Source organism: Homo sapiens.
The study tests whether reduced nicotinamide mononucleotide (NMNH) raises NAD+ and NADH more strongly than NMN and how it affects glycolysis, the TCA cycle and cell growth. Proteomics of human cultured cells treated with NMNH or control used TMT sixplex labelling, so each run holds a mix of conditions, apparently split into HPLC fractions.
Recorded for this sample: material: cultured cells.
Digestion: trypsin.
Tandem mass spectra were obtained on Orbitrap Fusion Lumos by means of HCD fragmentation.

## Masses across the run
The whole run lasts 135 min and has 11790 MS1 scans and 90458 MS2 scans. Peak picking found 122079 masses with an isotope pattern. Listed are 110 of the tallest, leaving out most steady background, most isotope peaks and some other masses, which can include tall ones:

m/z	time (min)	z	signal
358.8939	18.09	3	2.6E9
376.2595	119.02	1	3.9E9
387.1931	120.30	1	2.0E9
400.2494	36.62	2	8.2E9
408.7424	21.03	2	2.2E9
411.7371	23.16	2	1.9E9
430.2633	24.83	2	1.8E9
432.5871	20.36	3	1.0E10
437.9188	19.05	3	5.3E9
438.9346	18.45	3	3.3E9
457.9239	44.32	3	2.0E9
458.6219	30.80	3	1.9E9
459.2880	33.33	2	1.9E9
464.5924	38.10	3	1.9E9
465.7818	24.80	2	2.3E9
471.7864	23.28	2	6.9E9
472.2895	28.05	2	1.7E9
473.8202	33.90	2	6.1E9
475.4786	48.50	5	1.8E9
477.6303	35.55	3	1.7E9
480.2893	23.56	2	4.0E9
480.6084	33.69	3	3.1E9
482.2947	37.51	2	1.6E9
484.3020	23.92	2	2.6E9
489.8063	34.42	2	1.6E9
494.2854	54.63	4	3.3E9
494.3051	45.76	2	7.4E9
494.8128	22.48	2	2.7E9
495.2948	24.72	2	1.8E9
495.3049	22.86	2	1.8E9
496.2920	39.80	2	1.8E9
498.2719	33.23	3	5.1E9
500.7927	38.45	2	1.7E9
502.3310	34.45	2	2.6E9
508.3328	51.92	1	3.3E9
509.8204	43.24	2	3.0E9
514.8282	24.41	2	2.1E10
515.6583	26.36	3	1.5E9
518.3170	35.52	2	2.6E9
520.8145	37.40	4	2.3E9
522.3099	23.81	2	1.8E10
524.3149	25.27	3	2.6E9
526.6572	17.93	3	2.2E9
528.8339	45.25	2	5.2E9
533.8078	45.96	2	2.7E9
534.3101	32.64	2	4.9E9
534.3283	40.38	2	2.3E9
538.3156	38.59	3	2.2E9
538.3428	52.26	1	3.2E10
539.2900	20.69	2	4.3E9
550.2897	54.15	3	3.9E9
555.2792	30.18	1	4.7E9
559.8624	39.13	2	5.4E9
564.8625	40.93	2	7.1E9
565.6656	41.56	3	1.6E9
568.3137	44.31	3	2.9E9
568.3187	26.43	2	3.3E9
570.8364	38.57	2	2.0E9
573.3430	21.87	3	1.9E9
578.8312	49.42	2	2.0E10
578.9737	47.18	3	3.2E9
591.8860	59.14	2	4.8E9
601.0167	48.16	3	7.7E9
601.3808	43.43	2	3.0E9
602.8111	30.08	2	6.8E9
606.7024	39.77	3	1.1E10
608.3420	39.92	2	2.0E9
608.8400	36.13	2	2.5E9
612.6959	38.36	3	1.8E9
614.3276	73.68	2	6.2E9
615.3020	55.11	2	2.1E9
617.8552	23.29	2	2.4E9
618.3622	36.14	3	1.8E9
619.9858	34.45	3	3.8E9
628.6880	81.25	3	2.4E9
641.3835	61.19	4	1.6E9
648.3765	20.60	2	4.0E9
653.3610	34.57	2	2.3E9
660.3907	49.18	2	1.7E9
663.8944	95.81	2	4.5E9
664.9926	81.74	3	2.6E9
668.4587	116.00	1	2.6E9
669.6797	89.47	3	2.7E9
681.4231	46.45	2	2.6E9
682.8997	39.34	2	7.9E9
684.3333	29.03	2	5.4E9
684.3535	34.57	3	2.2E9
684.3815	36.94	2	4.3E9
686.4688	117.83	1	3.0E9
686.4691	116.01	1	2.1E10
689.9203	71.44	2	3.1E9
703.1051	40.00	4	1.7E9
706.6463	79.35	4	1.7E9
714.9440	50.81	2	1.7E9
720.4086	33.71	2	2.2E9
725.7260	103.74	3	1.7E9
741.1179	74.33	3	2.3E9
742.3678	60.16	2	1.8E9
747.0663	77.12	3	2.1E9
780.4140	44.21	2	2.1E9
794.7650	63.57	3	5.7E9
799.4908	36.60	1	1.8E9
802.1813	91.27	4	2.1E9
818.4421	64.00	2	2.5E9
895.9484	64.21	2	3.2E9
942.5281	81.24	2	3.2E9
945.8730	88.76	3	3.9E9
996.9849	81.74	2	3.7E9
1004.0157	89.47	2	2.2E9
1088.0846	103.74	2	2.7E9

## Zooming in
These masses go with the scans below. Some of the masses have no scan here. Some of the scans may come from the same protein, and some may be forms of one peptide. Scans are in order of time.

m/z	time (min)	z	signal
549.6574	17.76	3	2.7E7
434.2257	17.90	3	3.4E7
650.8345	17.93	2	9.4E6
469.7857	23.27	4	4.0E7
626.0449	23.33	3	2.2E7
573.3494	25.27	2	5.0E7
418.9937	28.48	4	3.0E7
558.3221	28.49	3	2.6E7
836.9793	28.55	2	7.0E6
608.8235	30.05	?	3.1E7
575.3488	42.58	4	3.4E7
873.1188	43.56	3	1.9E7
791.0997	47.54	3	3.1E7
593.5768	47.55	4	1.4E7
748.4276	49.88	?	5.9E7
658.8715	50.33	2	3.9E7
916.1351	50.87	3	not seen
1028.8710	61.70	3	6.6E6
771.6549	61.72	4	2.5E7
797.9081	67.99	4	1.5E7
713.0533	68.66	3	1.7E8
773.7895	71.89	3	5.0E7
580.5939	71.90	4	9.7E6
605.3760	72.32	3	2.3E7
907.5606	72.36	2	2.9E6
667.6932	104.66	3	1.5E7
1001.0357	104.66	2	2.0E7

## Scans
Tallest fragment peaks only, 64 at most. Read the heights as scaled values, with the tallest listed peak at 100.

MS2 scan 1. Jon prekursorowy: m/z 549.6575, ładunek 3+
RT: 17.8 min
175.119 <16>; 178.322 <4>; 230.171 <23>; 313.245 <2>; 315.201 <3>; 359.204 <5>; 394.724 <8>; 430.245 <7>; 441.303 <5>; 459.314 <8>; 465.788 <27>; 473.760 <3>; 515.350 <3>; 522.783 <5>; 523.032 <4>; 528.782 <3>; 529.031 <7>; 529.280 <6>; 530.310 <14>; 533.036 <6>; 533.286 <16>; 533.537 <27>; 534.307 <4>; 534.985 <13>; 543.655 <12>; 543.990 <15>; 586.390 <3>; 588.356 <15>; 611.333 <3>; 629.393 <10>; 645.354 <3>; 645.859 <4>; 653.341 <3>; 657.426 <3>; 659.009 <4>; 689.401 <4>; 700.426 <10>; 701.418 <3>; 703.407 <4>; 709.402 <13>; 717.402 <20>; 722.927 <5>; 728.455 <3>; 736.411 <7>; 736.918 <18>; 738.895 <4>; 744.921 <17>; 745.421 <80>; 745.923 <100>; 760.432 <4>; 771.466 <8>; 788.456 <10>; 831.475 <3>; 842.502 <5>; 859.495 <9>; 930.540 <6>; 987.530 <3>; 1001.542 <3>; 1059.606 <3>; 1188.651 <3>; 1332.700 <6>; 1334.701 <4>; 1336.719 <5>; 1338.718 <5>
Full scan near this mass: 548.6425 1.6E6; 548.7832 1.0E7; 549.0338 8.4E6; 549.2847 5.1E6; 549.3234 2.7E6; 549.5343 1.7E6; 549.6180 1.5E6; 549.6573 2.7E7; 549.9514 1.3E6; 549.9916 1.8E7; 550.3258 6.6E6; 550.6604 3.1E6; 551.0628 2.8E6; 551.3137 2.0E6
Fragment matches: 175.119 y1 | 465.788 y7^2 | 1059.606 y8 | 530.310 y8^2 | 1188.651 y9 | 645.354 y10^2 | 459.314 b2 | 588.356 b3 | 717.402 b4 | 359.204 b4^2 | 394.724 b5^2 | 430.245 b6^2 | 1001.542 b8 | 736.918 b10^2 | 515.350 y2-NH3 | 629.393 y3-NH3 | 315.201 y3-NH3^2 | 700.426 y4-NH3 | 771.466 y5-NH3 | 842.502 y6-NH3 | 441.303 b2-H2O | 689.401 a4 | 543.655 precursor-H2O^3 | 543.990 precursor-NH3^3 | 230.171 tag ion | 645.859 y10^2 M+1
Top candidate: K(+229.16)TEEAAAANK(+229.16)R (more likely than not); alternatively (+229.16)-KTEEAAAANK(+229.16)R (less likely)

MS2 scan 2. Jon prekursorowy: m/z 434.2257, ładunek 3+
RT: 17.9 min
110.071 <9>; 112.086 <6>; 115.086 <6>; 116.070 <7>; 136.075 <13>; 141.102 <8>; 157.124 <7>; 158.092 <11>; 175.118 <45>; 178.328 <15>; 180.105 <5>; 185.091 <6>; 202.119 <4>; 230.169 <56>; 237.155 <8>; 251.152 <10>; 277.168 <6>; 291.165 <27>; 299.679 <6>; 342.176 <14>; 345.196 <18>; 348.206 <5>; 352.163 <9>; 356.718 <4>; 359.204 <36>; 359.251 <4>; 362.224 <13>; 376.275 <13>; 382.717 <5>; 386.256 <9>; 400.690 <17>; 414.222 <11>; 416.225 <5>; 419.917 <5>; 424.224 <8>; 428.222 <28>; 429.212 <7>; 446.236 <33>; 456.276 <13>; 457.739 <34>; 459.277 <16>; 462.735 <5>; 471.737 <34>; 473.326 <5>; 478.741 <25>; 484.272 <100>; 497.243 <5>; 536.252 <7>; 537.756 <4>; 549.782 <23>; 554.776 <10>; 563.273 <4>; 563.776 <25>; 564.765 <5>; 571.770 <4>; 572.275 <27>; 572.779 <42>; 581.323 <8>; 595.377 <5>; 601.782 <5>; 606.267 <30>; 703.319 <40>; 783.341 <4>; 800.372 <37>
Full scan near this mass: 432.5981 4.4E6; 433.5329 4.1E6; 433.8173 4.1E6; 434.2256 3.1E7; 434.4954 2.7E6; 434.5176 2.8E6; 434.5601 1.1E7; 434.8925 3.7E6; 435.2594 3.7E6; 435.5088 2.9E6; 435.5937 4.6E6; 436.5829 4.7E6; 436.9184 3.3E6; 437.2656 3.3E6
Fragment matches: 175.118 y1 | 359.204 y3 | 180.105 y3^2 | 446.236 y4 | 606.267 y5 | 703.319 y6 | 352.163 y6^2 | 800.372 y7 | 400.690 y7^2 | 478.741 y8^2 | 345.196 b1 | 251.152 b2^2 | 299.679 b3^2 | 348.206 b4^2 | 428.222 b5^2 | 471.737 b6^2 | 563.776 b8^2 | 158.092 y1-NH3 | 342.176 y3-NH3 | 429.212 y4-NH3 | 783.341 y7-NH3 | 484.272 b2-NH3 | 581.323 b3-NH3 | 291.165 b3-NH3^2 | 462.735 b6-H2O^2 | 554.776 b8-H2O^2 | 185.091 int. SP | 112.086 immonium R-NH3 | 230.169 tag ion
Top candidate: (+229.16)-DRPPC(+57.02)SPSR (almost certain)

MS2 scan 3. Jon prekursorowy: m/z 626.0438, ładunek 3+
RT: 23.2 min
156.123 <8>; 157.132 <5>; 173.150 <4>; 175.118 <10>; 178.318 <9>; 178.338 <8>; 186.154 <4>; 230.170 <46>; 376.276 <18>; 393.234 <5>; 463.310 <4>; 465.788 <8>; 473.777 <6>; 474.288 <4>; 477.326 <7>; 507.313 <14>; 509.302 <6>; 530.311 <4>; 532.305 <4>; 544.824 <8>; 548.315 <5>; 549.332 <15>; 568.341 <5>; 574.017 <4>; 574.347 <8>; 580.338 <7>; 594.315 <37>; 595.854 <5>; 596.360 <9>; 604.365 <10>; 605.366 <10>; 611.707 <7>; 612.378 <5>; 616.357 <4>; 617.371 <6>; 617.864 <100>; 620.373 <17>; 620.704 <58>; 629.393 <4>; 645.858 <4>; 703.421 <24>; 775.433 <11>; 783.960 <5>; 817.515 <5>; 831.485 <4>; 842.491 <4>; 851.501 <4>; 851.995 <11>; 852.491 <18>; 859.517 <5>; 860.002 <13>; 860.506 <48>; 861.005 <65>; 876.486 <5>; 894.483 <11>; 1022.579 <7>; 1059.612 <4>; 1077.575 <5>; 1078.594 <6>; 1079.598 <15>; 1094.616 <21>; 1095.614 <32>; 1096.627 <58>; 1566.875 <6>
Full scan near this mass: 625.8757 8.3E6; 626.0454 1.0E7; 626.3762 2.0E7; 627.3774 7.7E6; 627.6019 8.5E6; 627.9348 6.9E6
Fragment matches: 175.118 y1 | 859.517 y6 | 465.788 y7^2 | 1059.612 y8 | 530.311 y8^2 | 817.515 b3 | 473.777 b4^2 | 509.302 b5^2 | 544.824 b6^2 | 580.338 b7^2 | 851.501 b10^2 | 629.393 y3-NH3 | 842.491 y6-NH3 | 620.373 precursor-NH3^3 | 230.170 tag ion
Top candidate: (+229.16)-K(+229.16)TEEAAAANK(+229.16)R (highly likely)

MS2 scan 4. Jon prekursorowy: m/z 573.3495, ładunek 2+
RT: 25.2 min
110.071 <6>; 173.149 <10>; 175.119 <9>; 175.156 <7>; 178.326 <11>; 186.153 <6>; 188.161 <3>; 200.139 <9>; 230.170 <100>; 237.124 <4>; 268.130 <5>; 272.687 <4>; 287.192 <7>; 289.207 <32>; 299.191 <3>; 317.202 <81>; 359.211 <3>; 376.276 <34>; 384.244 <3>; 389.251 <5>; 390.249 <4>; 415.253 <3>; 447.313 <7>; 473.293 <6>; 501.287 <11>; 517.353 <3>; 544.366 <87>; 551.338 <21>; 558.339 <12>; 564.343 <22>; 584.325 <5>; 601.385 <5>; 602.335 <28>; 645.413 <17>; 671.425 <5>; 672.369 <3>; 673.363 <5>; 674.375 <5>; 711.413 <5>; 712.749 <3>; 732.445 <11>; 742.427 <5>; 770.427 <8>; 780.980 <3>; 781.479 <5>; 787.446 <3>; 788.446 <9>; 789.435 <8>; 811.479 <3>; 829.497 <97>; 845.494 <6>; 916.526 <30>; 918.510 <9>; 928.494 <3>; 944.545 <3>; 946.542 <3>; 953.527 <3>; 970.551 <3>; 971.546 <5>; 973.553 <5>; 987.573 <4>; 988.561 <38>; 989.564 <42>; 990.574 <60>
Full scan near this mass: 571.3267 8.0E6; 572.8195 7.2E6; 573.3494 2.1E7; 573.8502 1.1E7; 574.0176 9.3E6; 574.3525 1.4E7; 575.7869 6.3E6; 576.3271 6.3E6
Fragment matches: 376.276 y1 | 447.313 y2 | 544.366 y3 | 645.413 y4 | 732.445 y5 | 829.497 y6 | 415.253 y6^2 | 317.202 b1 | 501.287 b3 | 602.335 b4 | 770.427 b6 | 584.325 b4-H2O | 289.207 a1 | 473.293 a3 | 742.427 a6 | 564.343 precursor-H2O^2 | 230.170 tag ion
Top candidate: (+229.16)-SPSTPAK(+229.16) (almost certain)

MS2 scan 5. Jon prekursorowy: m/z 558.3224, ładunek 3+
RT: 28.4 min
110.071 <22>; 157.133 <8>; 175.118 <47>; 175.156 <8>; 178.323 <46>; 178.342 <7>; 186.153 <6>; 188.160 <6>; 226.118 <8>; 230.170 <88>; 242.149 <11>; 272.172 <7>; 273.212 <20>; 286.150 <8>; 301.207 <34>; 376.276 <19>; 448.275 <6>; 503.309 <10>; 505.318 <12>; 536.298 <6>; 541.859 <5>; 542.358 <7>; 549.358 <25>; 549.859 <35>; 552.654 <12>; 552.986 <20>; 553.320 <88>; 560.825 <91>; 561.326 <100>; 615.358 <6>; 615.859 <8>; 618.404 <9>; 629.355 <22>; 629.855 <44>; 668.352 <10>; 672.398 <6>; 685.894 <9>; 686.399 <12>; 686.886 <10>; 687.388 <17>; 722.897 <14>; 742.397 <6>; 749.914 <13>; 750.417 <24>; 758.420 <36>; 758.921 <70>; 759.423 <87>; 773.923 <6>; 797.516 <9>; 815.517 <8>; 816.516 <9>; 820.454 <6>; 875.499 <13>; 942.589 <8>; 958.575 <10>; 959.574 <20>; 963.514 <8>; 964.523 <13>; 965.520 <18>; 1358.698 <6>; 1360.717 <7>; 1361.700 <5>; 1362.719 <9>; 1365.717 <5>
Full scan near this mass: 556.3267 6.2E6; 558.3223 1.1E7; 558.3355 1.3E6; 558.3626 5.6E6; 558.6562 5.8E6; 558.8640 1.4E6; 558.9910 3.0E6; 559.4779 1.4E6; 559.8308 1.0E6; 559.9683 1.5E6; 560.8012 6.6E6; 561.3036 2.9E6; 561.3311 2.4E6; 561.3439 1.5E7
Fragment matches: 175.118 y1 | 553.320 y4 | 668.352 y5 | 686.886 y9^2 | 301.207 b1 | 448.275 b2 | 503.309 b5^2 | 560.825 b6^2 | 629.355 b7^2 | 685.894 b8^2 | 749.914 b9^2 | 286.150 y2-NH3 | 536.298 y4-NH3 | 273.212 a1 | 552.654 precursor-NH3^3 | 110.071 immonium H | 230.170 tag ion | 552.986 precursor-NH3^3 M+1 | 561.326 b6^2 M+1 | 686.399 b8^2 M+1
Top candidate: (+229.16)-AFAK(+229.16)EDHLQR (almost certain)

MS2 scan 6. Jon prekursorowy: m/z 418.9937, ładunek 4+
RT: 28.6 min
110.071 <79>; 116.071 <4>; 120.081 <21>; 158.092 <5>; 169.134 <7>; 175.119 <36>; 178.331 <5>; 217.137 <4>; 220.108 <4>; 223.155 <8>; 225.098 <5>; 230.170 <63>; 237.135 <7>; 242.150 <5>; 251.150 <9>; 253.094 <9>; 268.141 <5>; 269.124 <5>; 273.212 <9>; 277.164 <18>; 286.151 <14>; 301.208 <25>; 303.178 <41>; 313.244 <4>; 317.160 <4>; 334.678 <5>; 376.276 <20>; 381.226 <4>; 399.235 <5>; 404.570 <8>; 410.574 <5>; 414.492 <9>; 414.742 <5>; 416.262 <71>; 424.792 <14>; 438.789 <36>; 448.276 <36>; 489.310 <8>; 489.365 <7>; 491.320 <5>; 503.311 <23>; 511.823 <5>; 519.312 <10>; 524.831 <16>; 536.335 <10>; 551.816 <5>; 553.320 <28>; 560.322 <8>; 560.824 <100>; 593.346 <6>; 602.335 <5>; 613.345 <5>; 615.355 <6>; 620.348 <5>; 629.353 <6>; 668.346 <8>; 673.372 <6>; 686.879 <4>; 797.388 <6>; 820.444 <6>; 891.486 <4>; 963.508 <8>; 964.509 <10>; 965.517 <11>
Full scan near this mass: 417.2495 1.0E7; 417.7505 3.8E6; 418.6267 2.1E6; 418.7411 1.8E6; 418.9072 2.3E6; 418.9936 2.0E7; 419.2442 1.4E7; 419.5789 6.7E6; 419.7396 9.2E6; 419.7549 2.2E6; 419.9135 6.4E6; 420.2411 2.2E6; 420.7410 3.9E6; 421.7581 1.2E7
Same neutral mass as scan 5, in a different charge state and at about the same time. Shared peaks include scan 5's b2, b5^2, b6^2, b7^2, y1, y4, y5 and y9^2.
Fragment matches: 175.119 y1 | 303.178 y2 | 416.262 y3 | 553.320 y4 | 277.164 y4^2 | 668.346 y5 | 334.678 y5^2 | 797.388 y6 | 613.345 y8^2 | 686.879 y9^2 | 301.208 b1 | 448.276 b2 | 519.312 b3 | 438.789 b4^2 | 503.311 b5^2 | 560.824 b6^2 | 629.353 b7^2 | 158.092 y1-NH3 | 286.151 y2-NH3 | 399.235 y3-NH3 | 551.816 b6-H2O^2 | 620.348 b7-H2O^2 | 273.212 a1 | 491.320 a3 | 414.492 precursor-H2O^4 | 223.155 int. HL-CO | 225.098 int. DH-CO | 242.150 int. LQ | 251.150 int. HL | 253.094 int. DH | 602.335 int. K(+229.16)ED | 673.372 int. AK(+229.16)ED | 110.071 immonium H | 120.081 immonium F | 230.170 tag ion | 414.742 precursor-H2O^4 M+1
Top candidate: (+229.16)-AFAK(+229.16)EDHLQR (almost certain)

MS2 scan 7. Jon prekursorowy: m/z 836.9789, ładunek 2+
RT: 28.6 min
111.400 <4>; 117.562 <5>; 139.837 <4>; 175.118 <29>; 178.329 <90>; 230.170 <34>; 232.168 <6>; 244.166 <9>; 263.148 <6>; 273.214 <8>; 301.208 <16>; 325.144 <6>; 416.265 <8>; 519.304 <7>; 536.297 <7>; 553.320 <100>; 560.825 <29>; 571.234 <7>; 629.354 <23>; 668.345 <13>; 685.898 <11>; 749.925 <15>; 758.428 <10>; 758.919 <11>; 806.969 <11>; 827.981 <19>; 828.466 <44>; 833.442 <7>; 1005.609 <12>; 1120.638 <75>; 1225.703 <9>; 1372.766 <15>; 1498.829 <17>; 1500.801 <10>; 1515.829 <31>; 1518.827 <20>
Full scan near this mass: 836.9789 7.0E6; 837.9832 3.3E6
Same neutral mass as scan 5, in a different charge state and at about the same time. Shared peaks include that scan's b1, b6^2, b7^2, b8^2, b9^2, y1, y4 and y5.
Fragment matches: 175.118 y1 | 416.265 y3 | 553.320 y4 | 668.345 y5 | 1225.703 y8 | 1372.766 y9 | 301.208 b1 | 519.304 b3 | 1005.609 b5 | 1120.638 b6 | 560.825 b6^2 | 629.354 b7^2 | 685.898 b8^2 | 1498.829 b9 | 749.925 b9^2 | 536.297 y4-NH3 | 273.214 a1 | 827.981 precursor-H2O^2 | 828.466 precursor-NH3^2 | 230.170 tag ion
Top candidate: (+229.16)-AFAK(+229.16)EDHLQR (almost certain)

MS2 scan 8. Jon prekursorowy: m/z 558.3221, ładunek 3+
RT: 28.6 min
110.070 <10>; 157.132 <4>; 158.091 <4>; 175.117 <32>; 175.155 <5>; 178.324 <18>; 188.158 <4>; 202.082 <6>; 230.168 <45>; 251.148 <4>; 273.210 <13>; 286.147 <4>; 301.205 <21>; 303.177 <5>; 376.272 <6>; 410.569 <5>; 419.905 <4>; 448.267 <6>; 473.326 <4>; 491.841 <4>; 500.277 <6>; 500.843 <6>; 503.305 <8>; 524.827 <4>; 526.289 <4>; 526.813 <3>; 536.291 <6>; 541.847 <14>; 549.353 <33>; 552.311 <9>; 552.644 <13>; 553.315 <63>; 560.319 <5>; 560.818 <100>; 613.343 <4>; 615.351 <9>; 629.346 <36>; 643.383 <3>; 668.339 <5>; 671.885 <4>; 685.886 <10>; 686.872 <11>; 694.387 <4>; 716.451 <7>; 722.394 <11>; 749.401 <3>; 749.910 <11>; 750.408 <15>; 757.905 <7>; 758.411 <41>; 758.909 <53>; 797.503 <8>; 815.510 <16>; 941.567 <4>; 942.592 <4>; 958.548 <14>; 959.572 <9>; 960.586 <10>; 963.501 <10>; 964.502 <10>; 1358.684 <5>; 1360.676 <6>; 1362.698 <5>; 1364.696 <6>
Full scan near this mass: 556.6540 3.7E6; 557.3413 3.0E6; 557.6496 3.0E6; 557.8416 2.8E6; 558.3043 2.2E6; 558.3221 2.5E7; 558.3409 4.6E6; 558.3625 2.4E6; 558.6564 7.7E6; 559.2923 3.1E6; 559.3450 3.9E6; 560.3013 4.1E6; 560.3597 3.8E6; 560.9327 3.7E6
Same precursor as scan 5 and at about the same time. Recurring here: that scan's b6^2, b7^2, b8^2, b9^2, y1, y4, y5 and y9^2.
Fragment matches: 175.117 y1 | 303.177 y2 | 553.315 y4 | 668.339 y5 | 613.343 y8^2 | 686.872 y9^2 | 301.205 b1 | 448.267 b2 | 503.305 b5^2 | 560.818 b6^2 | 629.346 b7^2 | 685.886 b8^2 | 749.910 b9^2 | 158.091 y1-NH3 | 286.147 y2-NH3 | 536.291 y4-NH3 | 273.210 a1 | 552.311 precursor-H2O^3 | 552.644 precursor-NH3^3 | 251.148 int. HL | 110.070 immonium H | 230.168 tag ion | 750.408 b9^2 M+1
Top candidate: (+229.16)-AFAK(+229.16)EDHLQR (almost certain)

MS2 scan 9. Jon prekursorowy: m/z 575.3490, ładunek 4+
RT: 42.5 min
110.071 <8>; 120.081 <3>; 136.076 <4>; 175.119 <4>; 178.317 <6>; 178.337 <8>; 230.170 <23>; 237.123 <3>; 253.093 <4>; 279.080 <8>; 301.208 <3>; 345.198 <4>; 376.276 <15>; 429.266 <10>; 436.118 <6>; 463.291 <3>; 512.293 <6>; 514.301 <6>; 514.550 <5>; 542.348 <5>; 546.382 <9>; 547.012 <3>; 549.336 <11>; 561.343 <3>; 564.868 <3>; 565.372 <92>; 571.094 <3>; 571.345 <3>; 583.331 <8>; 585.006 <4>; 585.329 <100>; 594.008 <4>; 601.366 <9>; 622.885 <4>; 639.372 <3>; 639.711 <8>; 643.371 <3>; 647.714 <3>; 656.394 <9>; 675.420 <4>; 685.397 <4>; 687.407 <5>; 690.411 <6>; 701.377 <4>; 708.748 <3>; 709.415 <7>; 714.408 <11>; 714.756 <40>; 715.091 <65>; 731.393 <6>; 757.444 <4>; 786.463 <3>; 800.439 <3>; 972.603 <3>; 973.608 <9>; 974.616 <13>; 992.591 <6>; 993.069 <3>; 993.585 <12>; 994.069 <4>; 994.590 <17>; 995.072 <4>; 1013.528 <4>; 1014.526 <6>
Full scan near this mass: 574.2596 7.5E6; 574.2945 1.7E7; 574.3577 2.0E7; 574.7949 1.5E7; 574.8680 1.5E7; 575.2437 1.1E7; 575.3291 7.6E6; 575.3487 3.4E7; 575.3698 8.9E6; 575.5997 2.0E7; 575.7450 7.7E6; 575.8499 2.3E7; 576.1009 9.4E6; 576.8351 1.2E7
Fragment matches: 376.276 y1 | 546.382 y3 | 675.420 y4 | 565.372 y6^2 | 622.885 y7^2 | 687.407 y8^2 | 301.208 b1 | 429.266 b2 | 542.348 b3 | 656.394 b4 | 463.291 b6^2 | 585.329 b8^2 | 585.006 b11^3 | 639.372 b4-NH3 | 571.094 precursor-NH3^4 | 230.170 tag ion | 571.345 precursor-NH3^4 M+1
Top candidate: (+229.16)-AQINIREDPK(+229.16)EGIK(+229.16) (almost certain)

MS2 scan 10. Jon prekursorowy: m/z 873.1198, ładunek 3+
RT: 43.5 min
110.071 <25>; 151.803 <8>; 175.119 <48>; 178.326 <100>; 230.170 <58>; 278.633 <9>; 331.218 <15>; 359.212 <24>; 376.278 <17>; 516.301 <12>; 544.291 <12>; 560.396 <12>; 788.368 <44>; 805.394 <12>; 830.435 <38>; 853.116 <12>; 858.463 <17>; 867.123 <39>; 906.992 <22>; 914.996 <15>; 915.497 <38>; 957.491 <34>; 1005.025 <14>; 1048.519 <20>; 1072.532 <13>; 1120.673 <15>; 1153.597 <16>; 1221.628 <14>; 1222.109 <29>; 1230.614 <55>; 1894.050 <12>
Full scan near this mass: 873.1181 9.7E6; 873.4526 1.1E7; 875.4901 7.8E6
Fragment matches: 175.119 y1 | 957.491 y8 | 1072.532 y9 | 914.996 y14^2 | 359.212 b1 | 544.291 b3 | 788.368 b5 | 830.435 b11^2 | 1221.628 b18^2 | 331.218 a1 | 516.301 a3 | 867.123 precursor-NH3^3 | 110.071 immonium H | 230.170 tag ion | 915.497 y14^2 M+1
Top candidate: (+229.16)-EGQEDQGLTK(+229.16)DFSNSPLHR at M+1 (highly likely)

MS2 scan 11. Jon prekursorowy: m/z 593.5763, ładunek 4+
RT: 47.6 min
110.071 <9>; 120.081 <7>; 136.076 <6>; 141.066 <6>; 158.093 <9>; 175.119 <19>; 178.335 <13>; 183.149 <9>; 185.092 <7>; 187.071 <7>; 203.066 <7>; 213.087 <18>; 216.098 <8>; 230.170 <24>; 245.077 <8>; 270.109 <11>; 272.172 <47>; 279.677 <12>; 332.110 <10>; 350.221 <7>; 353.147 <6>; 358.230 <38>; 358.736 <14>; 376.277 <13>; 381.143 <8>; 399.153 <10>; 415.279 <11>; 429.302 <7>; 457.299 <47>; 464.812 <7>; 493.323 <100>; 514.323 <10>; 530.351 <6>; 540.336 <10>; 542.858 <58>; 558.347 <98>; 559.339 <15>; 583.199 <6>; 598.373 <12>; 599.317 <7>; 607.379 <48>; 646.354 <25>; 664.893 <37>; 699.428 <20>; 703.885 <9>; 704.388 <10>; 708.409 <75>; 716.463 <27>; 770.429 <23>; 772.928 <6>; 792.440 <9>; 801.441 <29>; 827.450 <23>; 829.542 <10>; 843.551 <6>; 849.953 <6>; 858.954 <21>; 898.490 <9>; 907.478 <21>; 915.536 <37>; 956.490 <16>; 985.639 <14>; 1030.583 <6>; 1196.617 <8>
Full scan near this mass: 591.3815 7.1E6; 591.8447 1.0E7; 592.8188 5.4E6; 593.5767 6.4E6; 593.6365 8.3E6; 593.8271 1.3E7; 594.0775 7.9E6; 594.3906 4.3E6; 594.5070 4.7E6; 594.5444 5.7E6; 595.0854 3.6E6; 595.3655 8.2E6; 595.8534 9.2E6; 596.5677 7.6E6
Fragment matches: 175.119 y1 | 716.463 y4 | 358.736 y4^2 | 829.542 y5 | 415.279 y5^2 | 464.812 y6^2 | 985.639 y7 | 493.323 y7^2 | 542.858 y8^2 | 607.379 y9^2 | 664.893 y10^2 | 708.409 y11^2 | 772.928 y12^2 | 801.441 y13^2 | 858.954 y14^2 | 907.478 y15^2 | 358.230 b1 | 457.299 b2 | 558.347 b3 | 770.429 b5 | 827.450 b6 | 956.490 b7 | 158.093 y1-NH3 | 350.221 y4-NH3^2 | 598.373 y9-H2O^2 | 792.440 y13-H2O^2 | 849.953 y14-H2O^2 | 540.336 b3-H2O | 429.302 a2 | 530.351 a3 | 185.092 int. PS | 187.071 int. GE | 203.066 int. SD | 213.087 int. PD | 245.077 int. DE | 270.109 int. PDG | 332.110 int. ESD | 399.153 int. PDGE | 230.170 tag ion
Top candidate: (+229.16)-QVTPDGESDEVGVIPSK(+229.16)R (almost certain)

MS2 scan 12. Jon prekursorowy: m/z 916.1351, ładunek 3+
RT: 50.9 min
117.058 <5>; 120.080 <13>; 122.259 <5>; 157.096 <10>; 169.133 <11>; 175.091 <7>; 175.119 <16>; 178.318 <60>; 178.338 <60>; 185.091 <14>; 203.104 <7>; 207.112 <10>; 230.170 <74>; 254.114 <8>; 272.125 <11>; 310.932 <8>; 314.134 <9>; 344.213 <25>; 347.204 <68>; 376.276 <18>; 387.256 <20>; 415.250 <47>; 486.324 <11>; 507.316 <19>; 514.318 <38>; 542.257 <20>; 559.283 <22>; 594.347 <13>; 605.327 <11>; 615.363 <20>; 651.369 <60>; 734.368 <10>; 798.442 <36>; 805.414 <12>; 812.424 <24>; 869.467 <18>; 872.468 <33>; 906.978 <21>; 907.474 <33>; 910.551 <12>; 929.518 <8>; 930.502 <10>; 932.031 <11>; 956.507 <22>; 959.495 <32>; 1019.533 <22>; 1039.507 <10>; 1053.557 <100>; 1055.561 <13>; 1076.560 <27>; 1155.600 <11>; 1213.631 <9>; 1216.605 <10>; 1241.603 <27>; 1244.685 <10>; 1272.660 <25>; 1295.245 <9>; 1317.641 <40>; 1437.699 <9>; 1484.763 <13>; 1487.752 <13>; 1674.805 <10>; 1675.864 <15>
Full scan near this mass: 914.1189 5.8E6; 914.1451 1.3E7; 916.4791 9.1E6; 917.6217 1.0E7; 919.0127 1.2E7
Fragment matches: 376.276 y1 | 507.316 y2 | 594.347 y3 | 651.369 y4 | 798.442 y5 | 869.467 y6 | 956.507 y7 | 1053.557 y8 | 932.031 y13^2 | 1055.561 y15^2 | 1155.600 y17^2 | 1272.660 y19^2 | 203.104 b2 | 1241.603 b9 | 185.091 b2-H2O | 272.125 b3-H2O | 1039.507 b17-H2O^2 | 605.327 int. SC(+57.02)K(+229.16) | 734.368 int. ESC(+57.02)K(+229.16) | 120.080 immonium F | 230.170 tag ion
Top candidate: TTSFAESC(+57.02)K(+229.16)PVQQPSAFGSMK(+229.16) (almost certain)

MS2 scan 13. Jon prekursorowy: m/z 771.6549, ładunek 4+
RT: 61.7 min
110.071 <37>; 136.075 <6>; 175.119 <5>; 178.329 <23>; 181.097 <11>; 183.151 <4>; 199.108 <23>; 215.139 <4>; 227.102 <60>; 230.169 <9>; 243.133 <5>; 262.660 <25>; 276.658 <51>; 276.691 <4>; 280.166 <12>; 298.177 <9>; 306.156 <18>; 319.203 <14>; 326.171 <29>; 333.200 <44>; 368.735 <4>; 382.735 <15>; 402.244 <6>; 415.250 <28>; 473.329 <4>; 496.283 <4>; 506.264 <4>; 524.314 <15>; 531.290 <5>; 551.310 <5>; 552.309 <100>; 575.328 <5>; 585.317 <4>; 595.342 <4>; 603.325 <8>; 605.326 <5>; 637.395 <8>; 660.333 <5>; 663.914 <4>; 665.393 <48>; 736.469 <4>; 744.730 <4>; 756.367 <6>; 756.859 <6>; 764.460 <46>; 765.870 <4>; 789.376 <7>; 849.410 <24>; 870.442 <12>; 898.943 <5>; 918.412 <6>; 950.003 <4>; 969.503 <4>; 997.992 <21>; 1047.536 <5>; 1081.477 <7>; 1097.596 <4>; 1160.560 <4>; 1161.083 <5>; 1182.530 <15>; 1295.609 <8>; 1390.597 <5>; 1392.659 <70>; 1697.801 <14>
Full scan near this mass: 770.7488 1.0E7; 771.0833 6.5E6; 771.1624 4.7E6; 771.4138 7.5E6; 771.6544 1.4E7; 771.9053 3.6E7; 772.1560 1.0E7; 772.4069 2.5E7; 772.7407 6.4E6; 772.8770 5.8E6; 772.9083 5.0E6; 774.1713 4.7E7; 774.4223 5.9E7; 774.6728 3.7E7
Fragment matches: 175.119 y1 | 402.244 y4 | 531.290 y5 | 660.333 y6 | 789.376 y7 | 918.412 y8 | 1081.477 y9 | 1182.530 y10 | 1295.609 y11 | 1392.659 y12 | 1697.801 y15 | 849.410 y15^2 | 898.943 y16^2 | 997.992 y18^2 | 1047.536 y19^2 | 415.250 b2 | 552.309 b3 | 276.658 b3^2 | 665.393 b4 | 333.200 b4^2 | 764.460 b5 | 382.735 b5^2 | 756.367 y13-H2O^2 | 756.859 y13-NH3^2 | 524.314 a3 | 637.395 a4 | 736.469 a5 | 181.097 int. PT-H2O | 199.108 int. PT | 215.139 int. LT | 227.102 int. PE | 280.166 int. VPT-H2O | 298.177 int. VPT | 306.156 int. PAH | 326.171 int. VPE | 603.325 int. PTVPAH | 110.071 immonium H | 136.075 immonium Y | 230.169 tag ion
Top candidate: (+229.16)-ANHLVPEVPTVPAHPLTYEEEEVAGR (almost certain)

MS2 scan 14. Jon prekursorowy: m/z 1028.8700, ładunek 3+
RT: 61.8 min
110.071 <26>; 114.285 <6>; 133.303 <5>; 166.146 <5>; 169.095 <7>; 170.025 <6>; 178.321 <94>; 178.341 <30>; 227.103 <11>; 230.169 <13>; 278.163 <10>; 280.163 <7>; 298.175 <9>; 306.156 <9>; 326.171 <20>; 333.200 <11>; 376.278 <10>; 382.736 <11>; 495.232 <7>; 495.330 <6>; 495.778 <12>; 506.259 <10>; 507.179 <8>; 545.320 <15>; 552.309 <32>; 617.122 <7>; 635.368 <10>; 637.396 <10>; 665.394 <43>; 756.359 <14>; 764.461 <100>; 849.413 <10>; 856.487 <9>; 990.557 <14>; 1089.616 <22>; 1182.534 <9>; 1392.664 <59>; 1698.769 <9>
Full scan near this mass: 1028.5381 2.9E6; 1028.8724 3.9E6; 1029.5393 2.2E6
Fragment matches: 1182.534 y10 | 1392.664 y12 | 849.413 y15^2 | 552.309 b3 | 665.394 b4 | 333.200 b4^2 | 764.461 b5 | 382.736 b5^2 | 990.557 b7 | 495.778 b7^2 | 1089.616 b8 | 545.320 b8^2 | 756.359 y13-H2O^2 | 635.368 b10-H2O^2 | 637.396 a4 | 169.095 int. PA | 227.103 int. PE | 298.175 int. VPT | 306.156 int. PAH | 326.171 int. VPE | 110.071 immonium H | 230.169 tag ion
Top candidate: (+229.16)-ANHLVPEVPTVPAHPLTYEEEEVAGR at M+1 (highly likely)

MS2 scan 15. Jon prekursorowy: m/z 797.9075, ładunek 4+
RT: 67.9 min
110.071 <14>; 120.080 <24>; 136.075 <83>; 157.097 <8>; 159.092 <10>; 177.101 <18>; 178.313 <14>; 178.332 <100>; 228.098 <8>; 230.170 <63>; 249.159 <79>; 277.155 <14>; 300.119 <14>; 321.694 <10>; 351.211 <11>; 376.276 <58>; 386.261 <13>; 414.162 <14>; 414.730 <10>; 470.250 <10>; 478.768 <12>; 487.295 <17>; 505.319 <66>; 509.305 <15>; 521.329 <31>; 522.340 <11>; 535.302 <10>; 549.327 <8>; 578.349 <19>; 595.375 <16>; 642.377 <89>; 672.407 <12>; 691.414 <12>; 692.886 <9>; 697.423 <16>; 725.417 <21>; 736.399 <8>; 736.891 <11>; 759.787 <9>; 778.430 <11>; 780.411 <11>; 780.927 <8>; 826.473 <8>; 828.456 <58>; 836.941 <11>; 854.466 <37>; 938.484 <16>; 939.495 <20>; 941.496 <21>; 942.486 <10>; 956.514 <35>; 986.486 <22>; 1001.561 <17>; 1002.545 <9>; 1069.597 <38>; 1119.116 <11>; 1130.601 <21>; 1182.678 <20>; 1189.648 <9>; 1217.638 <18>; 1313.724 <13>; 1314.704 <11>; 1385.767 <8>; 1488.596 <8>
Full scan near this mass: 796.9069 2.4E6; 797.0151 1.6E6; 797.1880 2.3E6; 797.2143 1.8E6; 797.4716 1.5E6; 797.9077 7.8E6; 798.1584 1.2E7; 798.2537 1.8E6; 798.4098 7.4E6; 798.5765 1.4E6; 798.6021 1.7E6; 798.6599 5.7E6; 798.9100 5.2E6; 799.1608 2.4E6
Fragment matches: 376.276 y1 | 505.319 y2 | 642.377 y3 | 321.694 y3^2 | 828.456 y4 | 414.730 y4^2 | 956.514 y5 | 478.768 y5^2 | 1069.597 y6 | 535.302 y6^2 | 1182.678 y7 | 1313.724 y8 | 692.886 y9^2 | 736.399 y10^2 | 836.941 y12^2 | 986.486 y15^2 | 277.155 b2 | 1001.561 b6 | 1130.601 b7 | 1217.638 b8 | 1314.704 b9 | 939.495 y5-NH3 | 470.250 y5-NH3^2 | 249.159 a2 | 1189.648 a8 | 300.119 int. PSD | 414.162 int. PSDN | 521.329 int. YK(+229.16) | 578.349 int. YK(+229.16)G | 725.417 int. YK(+229.16)GF | 110.071 immonium H | 120.080 immonium F | 136.075 immonium Y | 159.092 immonium W | 230.170 tag ion
Top candidate: YIYK(+229.16)GFESPSDNSSAMLLQWHEK(+229.16) (almost certain)

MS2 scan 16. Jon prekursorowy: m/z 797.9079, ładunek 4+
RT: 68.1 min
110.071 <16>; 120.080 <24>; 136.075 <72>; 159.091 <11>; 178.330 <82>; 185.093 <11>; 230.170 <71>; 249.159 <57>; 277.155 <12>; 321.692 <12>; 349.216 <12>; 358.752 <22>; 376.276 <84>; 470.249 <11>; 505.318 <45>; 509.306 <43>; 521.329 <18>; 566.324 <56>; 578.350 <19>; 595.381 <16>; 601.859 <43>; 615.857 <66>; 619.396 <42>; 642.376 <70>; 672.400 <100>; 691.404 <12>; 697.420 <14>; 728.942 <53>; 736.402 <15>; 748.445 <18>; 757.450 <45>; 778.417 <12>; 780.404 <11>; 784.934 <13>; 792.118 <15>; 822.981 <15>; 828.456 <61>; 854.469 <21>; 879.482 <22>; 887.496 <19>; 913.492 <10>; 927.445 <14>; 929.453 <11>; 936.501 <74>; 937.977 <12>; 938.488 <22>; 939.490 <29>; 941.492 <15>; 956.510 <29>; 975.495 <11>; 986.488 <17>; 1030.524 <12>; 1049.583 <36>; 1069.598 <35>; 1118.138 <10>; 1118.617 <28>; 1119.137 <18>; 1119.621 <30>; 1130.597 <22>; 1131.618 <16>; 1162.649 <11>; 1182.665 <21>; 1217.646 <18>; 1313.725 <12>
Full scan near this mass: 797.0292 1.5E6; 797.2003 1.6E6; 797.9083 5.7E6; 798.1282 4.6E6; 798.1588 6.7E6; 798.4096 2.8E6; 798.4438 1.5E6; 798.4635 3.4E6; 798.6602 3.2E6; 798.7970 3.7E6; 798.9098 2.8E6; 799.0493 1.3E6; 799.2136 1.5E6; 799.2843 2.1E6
The same precursor as scan 15 and at about the same time. Shared peaks include that scan's y3, y3^2, y4, y5, y6, y8, y10^2 and y15^2.
Fragment matches: 376.276 y1 | 505.318 y2 | 642.376 y3 | 321.692 y3^2 | 828.456 y4 | 956.510 y5 | 1069.598 y6 | 1313.725 y8 | 736.402 y10^2 | 937.977 y14^2 | 986.488 y15^2 | 277.155 b2 | 1130.597 b7 | 1217.646 b8 | 939.490 y5-NH3 | 470.249 y5-NH3^2 | 929.453 b15-H2O^2 | 249.159 a2 | 578.350 int. YK(+229.16)G | 110.071 immonium H | 120.080 immonium F | 136.075 immonium Y | 159.091 immonium W | 230.170 tag ion
Top candidate: YIYK(+229.16)GFESPSDNSSAMLLQWHEK(+229.16) (almost certain)

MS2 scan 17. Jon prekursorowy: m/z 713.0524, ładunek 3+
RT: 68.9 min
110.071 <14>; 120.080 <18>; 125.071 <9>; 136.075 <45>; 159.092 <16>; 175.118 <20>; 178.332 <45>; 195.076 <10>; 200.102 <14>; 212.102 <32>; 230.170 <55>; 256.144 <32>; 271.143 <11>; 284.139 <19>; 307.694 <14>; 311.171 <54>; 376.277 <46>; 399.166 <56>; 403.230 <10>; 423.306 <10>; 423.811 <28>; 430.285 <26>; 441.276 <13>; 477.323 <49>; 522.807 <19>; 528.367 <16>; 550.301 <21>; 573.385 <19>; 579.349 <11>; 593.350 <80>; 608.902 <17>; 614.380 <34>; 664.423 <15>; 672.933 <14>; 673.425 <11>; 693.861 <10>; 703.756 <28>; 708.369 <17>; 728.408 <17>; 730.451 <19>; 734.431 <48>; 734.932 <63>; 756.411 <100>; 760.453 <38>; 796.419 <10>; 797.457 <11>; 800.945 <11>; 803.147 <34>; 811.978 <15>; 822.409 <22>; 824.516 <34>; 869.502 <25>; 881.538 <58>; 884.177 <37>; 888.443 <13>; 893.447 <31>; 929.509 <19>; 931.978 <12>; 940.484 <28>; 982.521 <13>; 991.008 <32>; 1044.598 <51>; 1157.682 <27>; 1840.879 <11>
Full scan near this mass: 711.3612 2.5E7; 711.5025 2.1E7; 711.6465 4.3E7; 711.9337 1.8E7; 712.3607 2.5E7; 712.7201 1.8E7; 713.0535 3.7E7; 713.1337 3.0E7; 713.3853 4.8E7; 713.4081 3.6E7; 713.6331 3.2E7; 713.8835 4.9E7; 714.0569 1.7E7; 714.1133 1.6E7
Fragment matches: -
Top candidate: not identified

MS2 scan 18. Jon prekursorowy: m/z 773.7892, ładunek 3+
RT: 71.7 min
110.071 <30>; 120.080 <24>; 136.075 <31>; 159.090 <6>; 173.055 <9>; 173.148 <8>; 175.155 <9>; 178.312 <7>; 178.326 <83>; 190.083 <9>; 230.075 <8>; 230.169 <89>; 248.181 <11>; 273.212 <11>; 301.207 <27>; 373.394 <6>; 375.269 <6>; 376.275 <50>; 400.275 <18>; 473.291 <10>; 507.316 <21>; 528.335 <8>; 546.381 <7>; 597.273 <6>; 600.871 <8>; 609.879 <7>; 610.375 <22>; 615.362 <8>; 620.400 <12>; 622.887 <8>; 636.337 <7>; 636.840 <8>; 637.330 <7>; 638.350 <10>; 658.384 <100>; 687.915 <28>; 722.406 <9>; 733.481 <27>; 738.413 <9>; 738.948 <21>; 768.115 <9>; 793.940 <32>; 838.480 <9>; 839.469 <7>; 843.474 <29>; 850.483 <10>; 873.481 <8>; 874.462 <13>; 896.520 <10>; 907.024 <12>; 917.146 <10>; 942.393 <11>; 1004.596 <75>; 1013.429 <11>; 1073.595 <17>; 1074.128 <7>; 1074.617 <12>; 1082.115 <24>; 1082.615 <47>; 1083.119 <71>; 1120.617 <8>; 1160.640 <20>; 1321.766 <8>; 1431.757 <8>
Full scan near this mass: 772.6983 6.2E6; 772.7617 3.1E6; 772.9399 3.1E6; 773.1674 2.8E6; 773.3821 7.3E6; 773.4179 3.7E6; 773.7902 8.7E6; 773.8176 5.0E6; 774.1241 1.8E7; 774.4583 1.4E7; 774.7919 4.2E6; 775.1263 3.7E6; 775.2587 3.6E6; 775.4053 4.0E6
Fragment matches: 376.275 y1 | 507.316 y2 | 620.400 y3 | 733.481 y4 | 1004.596 y7 | 738.948 y9^2 | 896.520 y12^2 | 301.207 b1 | 400.275 b2 | 528.335 b3 | 615.362 b4 | 843.474 b6 | 600.871 b7^2 | 658.384 b8^2 | 793.940 b11^2 | 850.483 b12^2 | 907.024 b13^2 | 273.212 a1 | 768.115 precursor-NH3^3 | 230.169 tag ion
Top candidate: (+229.16)-AVQSLDK(+229.16)N(+0.98)GVDLLMK(+229.16) (almost certain)

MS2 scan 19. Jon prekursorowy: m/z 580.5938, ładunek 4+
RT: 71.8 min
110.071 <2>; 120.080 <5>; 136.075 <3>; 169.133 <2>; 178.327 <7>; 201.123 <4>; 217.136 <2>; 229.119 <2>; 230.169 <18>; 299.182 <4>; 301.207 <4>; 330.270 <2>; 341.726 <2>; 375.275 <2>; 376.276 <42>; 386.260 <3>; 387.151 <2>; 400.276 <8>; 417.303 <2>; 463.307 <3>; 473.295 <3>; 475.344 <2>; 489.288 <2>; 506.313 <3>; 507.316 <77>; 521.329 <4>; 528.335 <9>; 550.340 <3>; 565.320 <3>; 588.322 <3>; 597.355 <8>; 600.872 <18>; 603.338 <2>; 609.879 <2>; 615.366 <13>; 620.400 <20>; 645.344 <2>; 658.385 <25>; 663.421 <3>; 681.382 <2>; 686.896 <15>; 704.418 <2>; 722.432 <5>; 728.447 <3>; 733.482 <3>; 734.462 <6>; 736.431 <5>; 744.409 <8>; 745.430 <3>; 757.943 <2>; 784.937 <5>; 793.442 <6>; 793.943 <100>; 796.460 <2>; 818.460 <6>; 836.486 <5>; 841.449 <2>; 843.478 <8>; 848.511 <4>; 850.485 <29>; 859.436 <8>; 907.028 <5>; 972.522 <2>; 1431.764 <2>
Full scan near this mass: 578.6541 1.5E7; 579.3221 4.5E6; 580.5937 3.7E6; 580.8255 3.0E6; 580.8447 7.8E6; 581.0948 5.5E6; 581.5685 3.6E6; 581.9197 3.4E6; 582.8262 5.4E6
Same neutral mass as scan 18, in a different charge state and at about the same time. Shared peaks include that scan's b8^2, b11^2, b12^2, b13^2, y1, y2, y3 and y4.
Fragment matches: 376.276 y1 | 507.316 y2 | 620.400 y3 | 733.482 y4 | 848.511 y5 | 796.460 y10^2 | 301.207 b1 | 400.276 b2 | 528.335 b3 | 615.366 b4 | 728.447 b5 | 843.478 b6 | 600.872 b7^2 | 658.385 b8^2 | 686.896 b9^2 | 736.431 b10^2 | 793.943 b11^2 | 850.485 b12^2 | 907.028 b13^2 | 597.355 b4-H2O | 784.937 b11-H2O^2 | 201.123 int. SL | 229.119 int. LD | 387.151 int. N(+0.98)GVD | 473.295 int. DK(+229.16) | 588.322 int. DK(+229.16)N(+0.98) | 645.344 int. DK(+229.16)N(+0.98)G | 230.169 tag ion
Top candidate: (+229.16)-AVQSLDK(+229.16)N(+0.98)GVDLLMK(+229.16) (almost certain)

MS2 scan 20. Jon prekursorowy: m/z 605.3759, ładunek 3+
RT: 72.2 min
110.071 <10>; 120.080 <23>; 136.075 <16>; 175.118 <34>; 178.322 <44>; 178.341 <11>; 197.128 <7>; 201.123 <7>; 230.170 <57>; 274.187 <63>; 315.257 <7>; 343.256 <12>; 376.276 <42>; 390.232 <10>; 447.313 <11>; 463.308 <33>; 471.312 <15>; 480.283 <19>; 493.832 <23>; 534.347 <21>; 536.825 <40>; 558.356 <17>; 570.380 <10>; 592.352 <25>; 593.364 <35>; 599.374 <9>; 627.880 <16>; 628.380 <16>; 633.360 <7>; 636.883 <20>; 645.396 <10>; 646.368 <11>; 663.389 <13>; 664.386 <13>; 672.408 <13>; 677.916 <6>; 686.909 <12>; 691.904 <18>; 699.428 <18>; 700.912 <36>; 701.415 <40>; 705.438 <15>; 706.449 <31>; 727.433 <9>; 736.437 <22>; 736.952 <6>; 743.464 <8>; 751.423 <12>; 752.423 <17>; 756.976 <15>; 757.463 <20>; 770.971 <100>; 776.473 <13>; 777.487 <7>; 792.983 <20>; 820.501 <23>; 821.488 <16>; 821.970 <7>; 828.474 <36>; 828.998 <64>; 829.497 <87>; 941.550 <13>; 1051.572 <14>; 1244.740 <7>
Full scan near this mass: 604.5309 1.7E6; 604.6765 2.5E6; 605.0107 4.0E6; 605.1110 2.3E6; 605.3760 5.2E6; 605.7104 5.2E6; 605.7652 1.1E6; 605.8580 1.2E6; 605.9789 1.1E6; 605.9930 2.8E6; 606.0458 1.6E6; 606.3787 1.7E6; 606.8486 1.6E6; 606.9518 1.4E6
Fragment matches: 175.118 y1 | 274.187 y2 | 493.832 y6^2 | 558.356 y7^2 | 1244.740 y8 | 672.408 y9^2 | 736.437 y10^2 | 343.256 b1 | 471.312 b2 | 570.380 b3 | 699.428 b4 | 828.474 b5 | 941.550 b6 | 706.449 b8^2 | 770.971 b9^2 | 820.501 b10^2 | 743.464 y4-NH3 | 727.433 y10-H2O^2 | 315.257 a1 | 599.374 precursor-H2O^3 | 230.170 tag ion
Top candidate: (+229.16)-LQVEELLK(+229.16)EVR (almost certain)
Probable second peptide in the scan: (+229.16)-SLFSSIGEVESAK(+229.16) (3+, m/z 604.68): 376.276 y1 | 447.313 y2 | 534.347 y3 | 663.389 y4 | 664.386 b4 | 751.423 b5

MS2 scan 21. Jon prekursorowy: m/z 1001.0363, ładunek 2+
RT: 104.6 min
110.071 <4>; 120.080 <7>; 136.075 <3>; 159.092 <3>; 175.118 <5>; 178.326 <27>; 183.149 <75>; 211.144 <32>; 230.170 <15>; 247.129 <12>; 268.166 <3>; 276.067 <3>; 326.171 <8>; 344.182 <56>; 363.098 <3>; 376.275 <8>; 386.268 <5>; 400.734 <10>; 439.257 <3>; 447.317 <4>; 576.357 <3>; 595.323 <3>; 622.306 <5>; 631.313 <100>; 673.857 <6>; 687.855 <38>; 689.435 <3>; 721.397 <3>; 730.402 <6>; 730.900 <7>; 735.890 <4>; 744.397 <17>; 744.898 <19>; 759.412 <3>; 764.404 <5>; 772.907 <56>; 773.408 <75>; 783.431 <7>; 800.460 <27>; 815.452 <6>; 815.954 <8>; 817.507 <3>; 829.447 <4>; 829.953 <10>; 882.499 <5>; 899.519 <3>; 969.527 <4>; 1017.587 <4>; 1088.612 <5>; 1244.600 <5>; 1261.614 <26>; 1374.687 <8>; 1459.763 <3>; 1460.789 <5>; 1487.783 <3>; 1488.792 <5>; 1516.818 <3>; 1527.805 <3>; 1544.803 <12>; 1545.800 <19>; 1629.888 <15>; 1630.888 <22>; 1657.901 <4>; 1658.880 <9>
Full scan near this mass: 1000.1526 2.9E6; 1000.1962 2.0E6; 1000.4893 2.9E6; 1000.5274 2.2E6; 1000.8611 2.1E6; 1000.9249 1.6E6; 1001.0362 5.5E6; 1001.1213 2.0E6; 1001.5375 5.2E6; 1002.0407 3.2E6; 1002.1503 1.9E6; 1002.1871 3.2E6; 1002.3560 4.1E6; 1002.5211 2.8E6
Fragment matches: 247.129 y2 | 344.182 y3 | 386.268 b1 | 800.460 b4 | 899.519 b5 | 1261.614 b8 | 631.313 b8^2 | 1374.687 b9 | 687.855 b9^2 | 1487.783 b10 | 744.397 b10^2 | 1544.803 b11 | 772.907 b11^2 | 1657.901 b12 | 829.447 b12^2 | 326.171 y3-H2O | 439.257 y4-H2O | 783.431 b4-NH3 | 882.499 b5-NH3 | 969.527 b6-NH3 | 1244.600 b8-NH3 | 622.306 b8-H2O^2 | 735.890 b10-NH3^2 | 1516.818 a11 | 1629.888 a12 | 183.149 int. LP-CO | 211.144 int. LP | 268.166 int. GLP | 276.067 int. C(+57.02)D | 363.098 int. SC(+57.02)D | 159.092 immonium W | 230.170 tag ion | 744.898 b10^2 M+1 | 773.408 b11^2 M+1 | 1488.792 b10 M+1 | 1545.800 b11 M+1 | 1630.888 a12 M+1
Top candidate: (+229.16)-RLWDVSC(+57.02)DLLGLPID (almost certain)

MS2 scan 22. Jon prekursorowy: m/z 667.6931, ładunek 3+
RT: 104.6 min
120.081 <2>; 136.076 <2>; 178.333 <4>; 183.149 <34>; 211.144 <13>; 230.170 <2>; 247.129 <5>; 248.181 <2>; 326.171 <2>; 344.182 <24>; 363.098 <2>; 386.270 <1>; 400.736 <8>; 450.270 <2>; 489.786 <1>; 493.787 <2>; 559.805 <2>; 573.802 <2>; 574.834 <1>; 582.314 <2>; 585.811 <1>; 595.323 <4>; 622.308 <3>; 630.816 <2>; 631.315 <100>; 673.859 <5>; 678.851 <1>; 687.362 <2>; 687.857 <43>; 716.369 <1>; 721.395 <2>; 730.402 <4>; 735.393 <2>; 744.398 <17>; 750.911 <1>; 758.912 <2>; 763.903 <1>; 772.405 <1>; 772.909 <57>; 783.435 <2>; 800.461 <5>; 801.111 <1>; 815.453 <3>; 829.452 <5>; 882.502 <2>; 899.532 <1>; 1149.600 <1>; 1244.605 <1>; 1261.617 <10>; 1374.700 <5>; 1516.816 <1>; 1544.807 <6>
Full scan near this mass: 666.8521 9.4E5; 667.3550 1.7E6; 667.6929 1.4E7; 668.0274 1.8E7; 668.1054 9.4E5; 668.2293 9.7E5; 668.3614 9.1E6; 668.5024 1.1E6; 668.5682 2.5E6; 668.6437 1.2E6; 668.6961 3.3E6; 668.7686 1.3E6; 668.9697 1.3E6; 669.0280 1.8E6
Same neutral mass as scan 21, in a different charge state and at about the same time. Recurring here: that scan's b9, b9^2, b10^2, b11, b11^2, b12^2, y2 and y3.
Fragment matches: 247.129 y2 | 344.182 y3 | 386.270 b1 | 800.461 b4 | 400.736 b4^2 | 899.532 b5 | 450.270 b5^2 | 493.787 b6^2 | 573.802 b7^2 | 1261.617 b8 | 631.315 b8^2 | 1374.700 b9 | 687.857 b9^2 | 744.398 b10^2 | 1544.807 b11 | 772.909 b11^2 | 829.452 b12^2 | 326.171 y3-H2O | 783.435 b4-NH3 | 882.502 b5-NH3 | 1244.605 b8-NH3 | 622.308 b8-H2O^2 | 678.851 b9-H2O^2 | 735.393 b10-H2O^2 | 763.903 b11-H2O^2 | 1516.816 a11 | 183.149 int. LP-CO | 211.144 int. LP | 363.098 int. SC(+57.02)D | 230.170 tag ion
Top candidate: (+229.16)-RLWDVSC(+57.02)DLLGLPID (almost certain)

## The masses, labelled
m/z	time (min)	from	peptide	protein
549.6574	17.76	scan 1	K(+229.16)TEEAAAANK(+229.16)R (site uncertain)	KIF4A (or a close relative)
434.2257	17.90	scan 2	(+229.16)-DRPPC(+57.02)SPSR	PTBP3
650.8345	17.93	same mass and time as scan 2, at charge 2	(+229.16)-DRPPC(+57.02)SPSR	PTBP3
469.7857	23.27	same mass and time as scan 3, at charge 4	(+229.16)-K(+229.16)TEEAAAANK(+229.16)R	KIF4A (or a close relative)
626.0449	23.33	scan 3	(+229.16)-K(+229.16)TEEAAAANK(+229.16)R	KIF4A (or a close relative)
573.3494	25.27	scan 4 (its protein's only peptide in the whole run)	(+229.16)-SPSTPAK(+229.16)	MYBBP1A (rests on one peptide)
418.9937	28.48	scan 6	(+229.16)-AFAK(+229.16)EDHLQR	ZBTB7B
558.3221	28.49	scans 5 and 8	(+229.16)-AFAK(+229.16)EDHLQR	ZBTB7B
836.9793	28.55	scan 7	(+229.16)-AFAK(+229.16)EDHLQR	ZBTB7B
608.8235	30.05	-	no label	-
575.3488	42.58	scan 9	(+229.16)-AQINIREDPK(+229.16)EGIK(+229.16)	KIF4A (or a close relative)
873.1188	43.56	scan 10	(+229.16)-EGQEDQGLTK(+229.16)DFSNSPLHR at M+1	PTBP3
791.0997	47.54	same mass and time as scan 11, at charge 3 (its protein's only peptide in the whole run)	(+229.16)-QVTPDGESDEVGVIPSK(+229.16)R	DLG1 (rests on one peptide)
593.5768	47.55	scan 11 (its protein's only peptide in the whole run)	(+229.16)-QVTPDGESDEVGVIPSK(+229.16)R	DLG1 (rests on one peptide)
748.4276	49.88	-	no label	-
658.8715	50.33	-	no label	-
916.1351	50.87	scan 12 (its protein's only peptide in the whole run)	TTSFAESC(+57.02)K(+229.16)PVQQPSAFGSMK(+229.16)	GSK3B (rests on one peptide)
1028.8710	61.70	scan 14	(+229.16)-ANHLVPEVPTVPAHPLTYEEEEVAGR at M+1	ZBTB7B
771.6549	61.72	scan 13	(+229.16)-ANHLVPEVPTVPAHPLTYEEEEVAGR	ZBTB7B
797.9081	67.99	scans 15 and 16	YIYK(+229.16)GFESPSDNSSAMLLQWHEK(+229.16)	ARPC5
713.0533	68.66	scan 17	no label	-
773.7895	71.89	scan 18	(+229.16)-AVQSLDK(+229.16)N(+0.98)GVDLLMK(+229.16)	ARPC5
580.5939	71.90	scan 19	(+229.16)-AVQSLDK(+229.16)N(+0.98)GVDLLMK(+229.16)	ARPC5
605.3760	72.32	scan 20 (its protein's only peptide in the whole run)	(+229.16)-LQVEELLK(+229.16)EVR	NOL6 (rests on one peptide)
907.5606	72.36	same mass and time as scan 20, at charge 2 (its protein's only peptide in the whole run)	(+229.16)-LQVEELLK(+229.16)EVR	NOL6 (rests on one peptide)
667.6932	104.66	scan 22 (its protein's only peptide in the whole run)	(+229.16)-RLWDVSC(+57.02)DLLGLPID	RDH11 (rests on one peptide)
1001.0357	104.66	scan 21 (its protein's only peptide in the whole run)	(+229.16)-RLWDVSC(+57.02)DLLGLPID	RDH11 (rests on one peptide)

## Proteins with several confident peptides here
- Scans 1, 3 and 9: 2 peptides of Chromosome-associated kinesin KIF4A (KIF4A, O95239). These scans cover residues 159-172 and 703-713 of its 1232 residues. Each could also come from a close relative.
- Scans 2 and 10: 2 peptides of Polypyrimidine tract-binding protein 3 (PTBP3, O95758). These scans cover residues 51-59 and 440-458 of its 552 residues.
- Scans 5, 6, 7, 8, 13 and 14: 2 peptides of Zinc finger and BTB domain-containing protein 7B (ZBTB7B, O15156). These scans cover residues 216-241 and 438-447 of its 539 residues.
- Scans 15, 16, 18 and 19: 2 peptides of Actin-related protein 2/3 complex subunit 5 (ARPC5, O15511). These scans cover residues 94-131 of its 151 residues.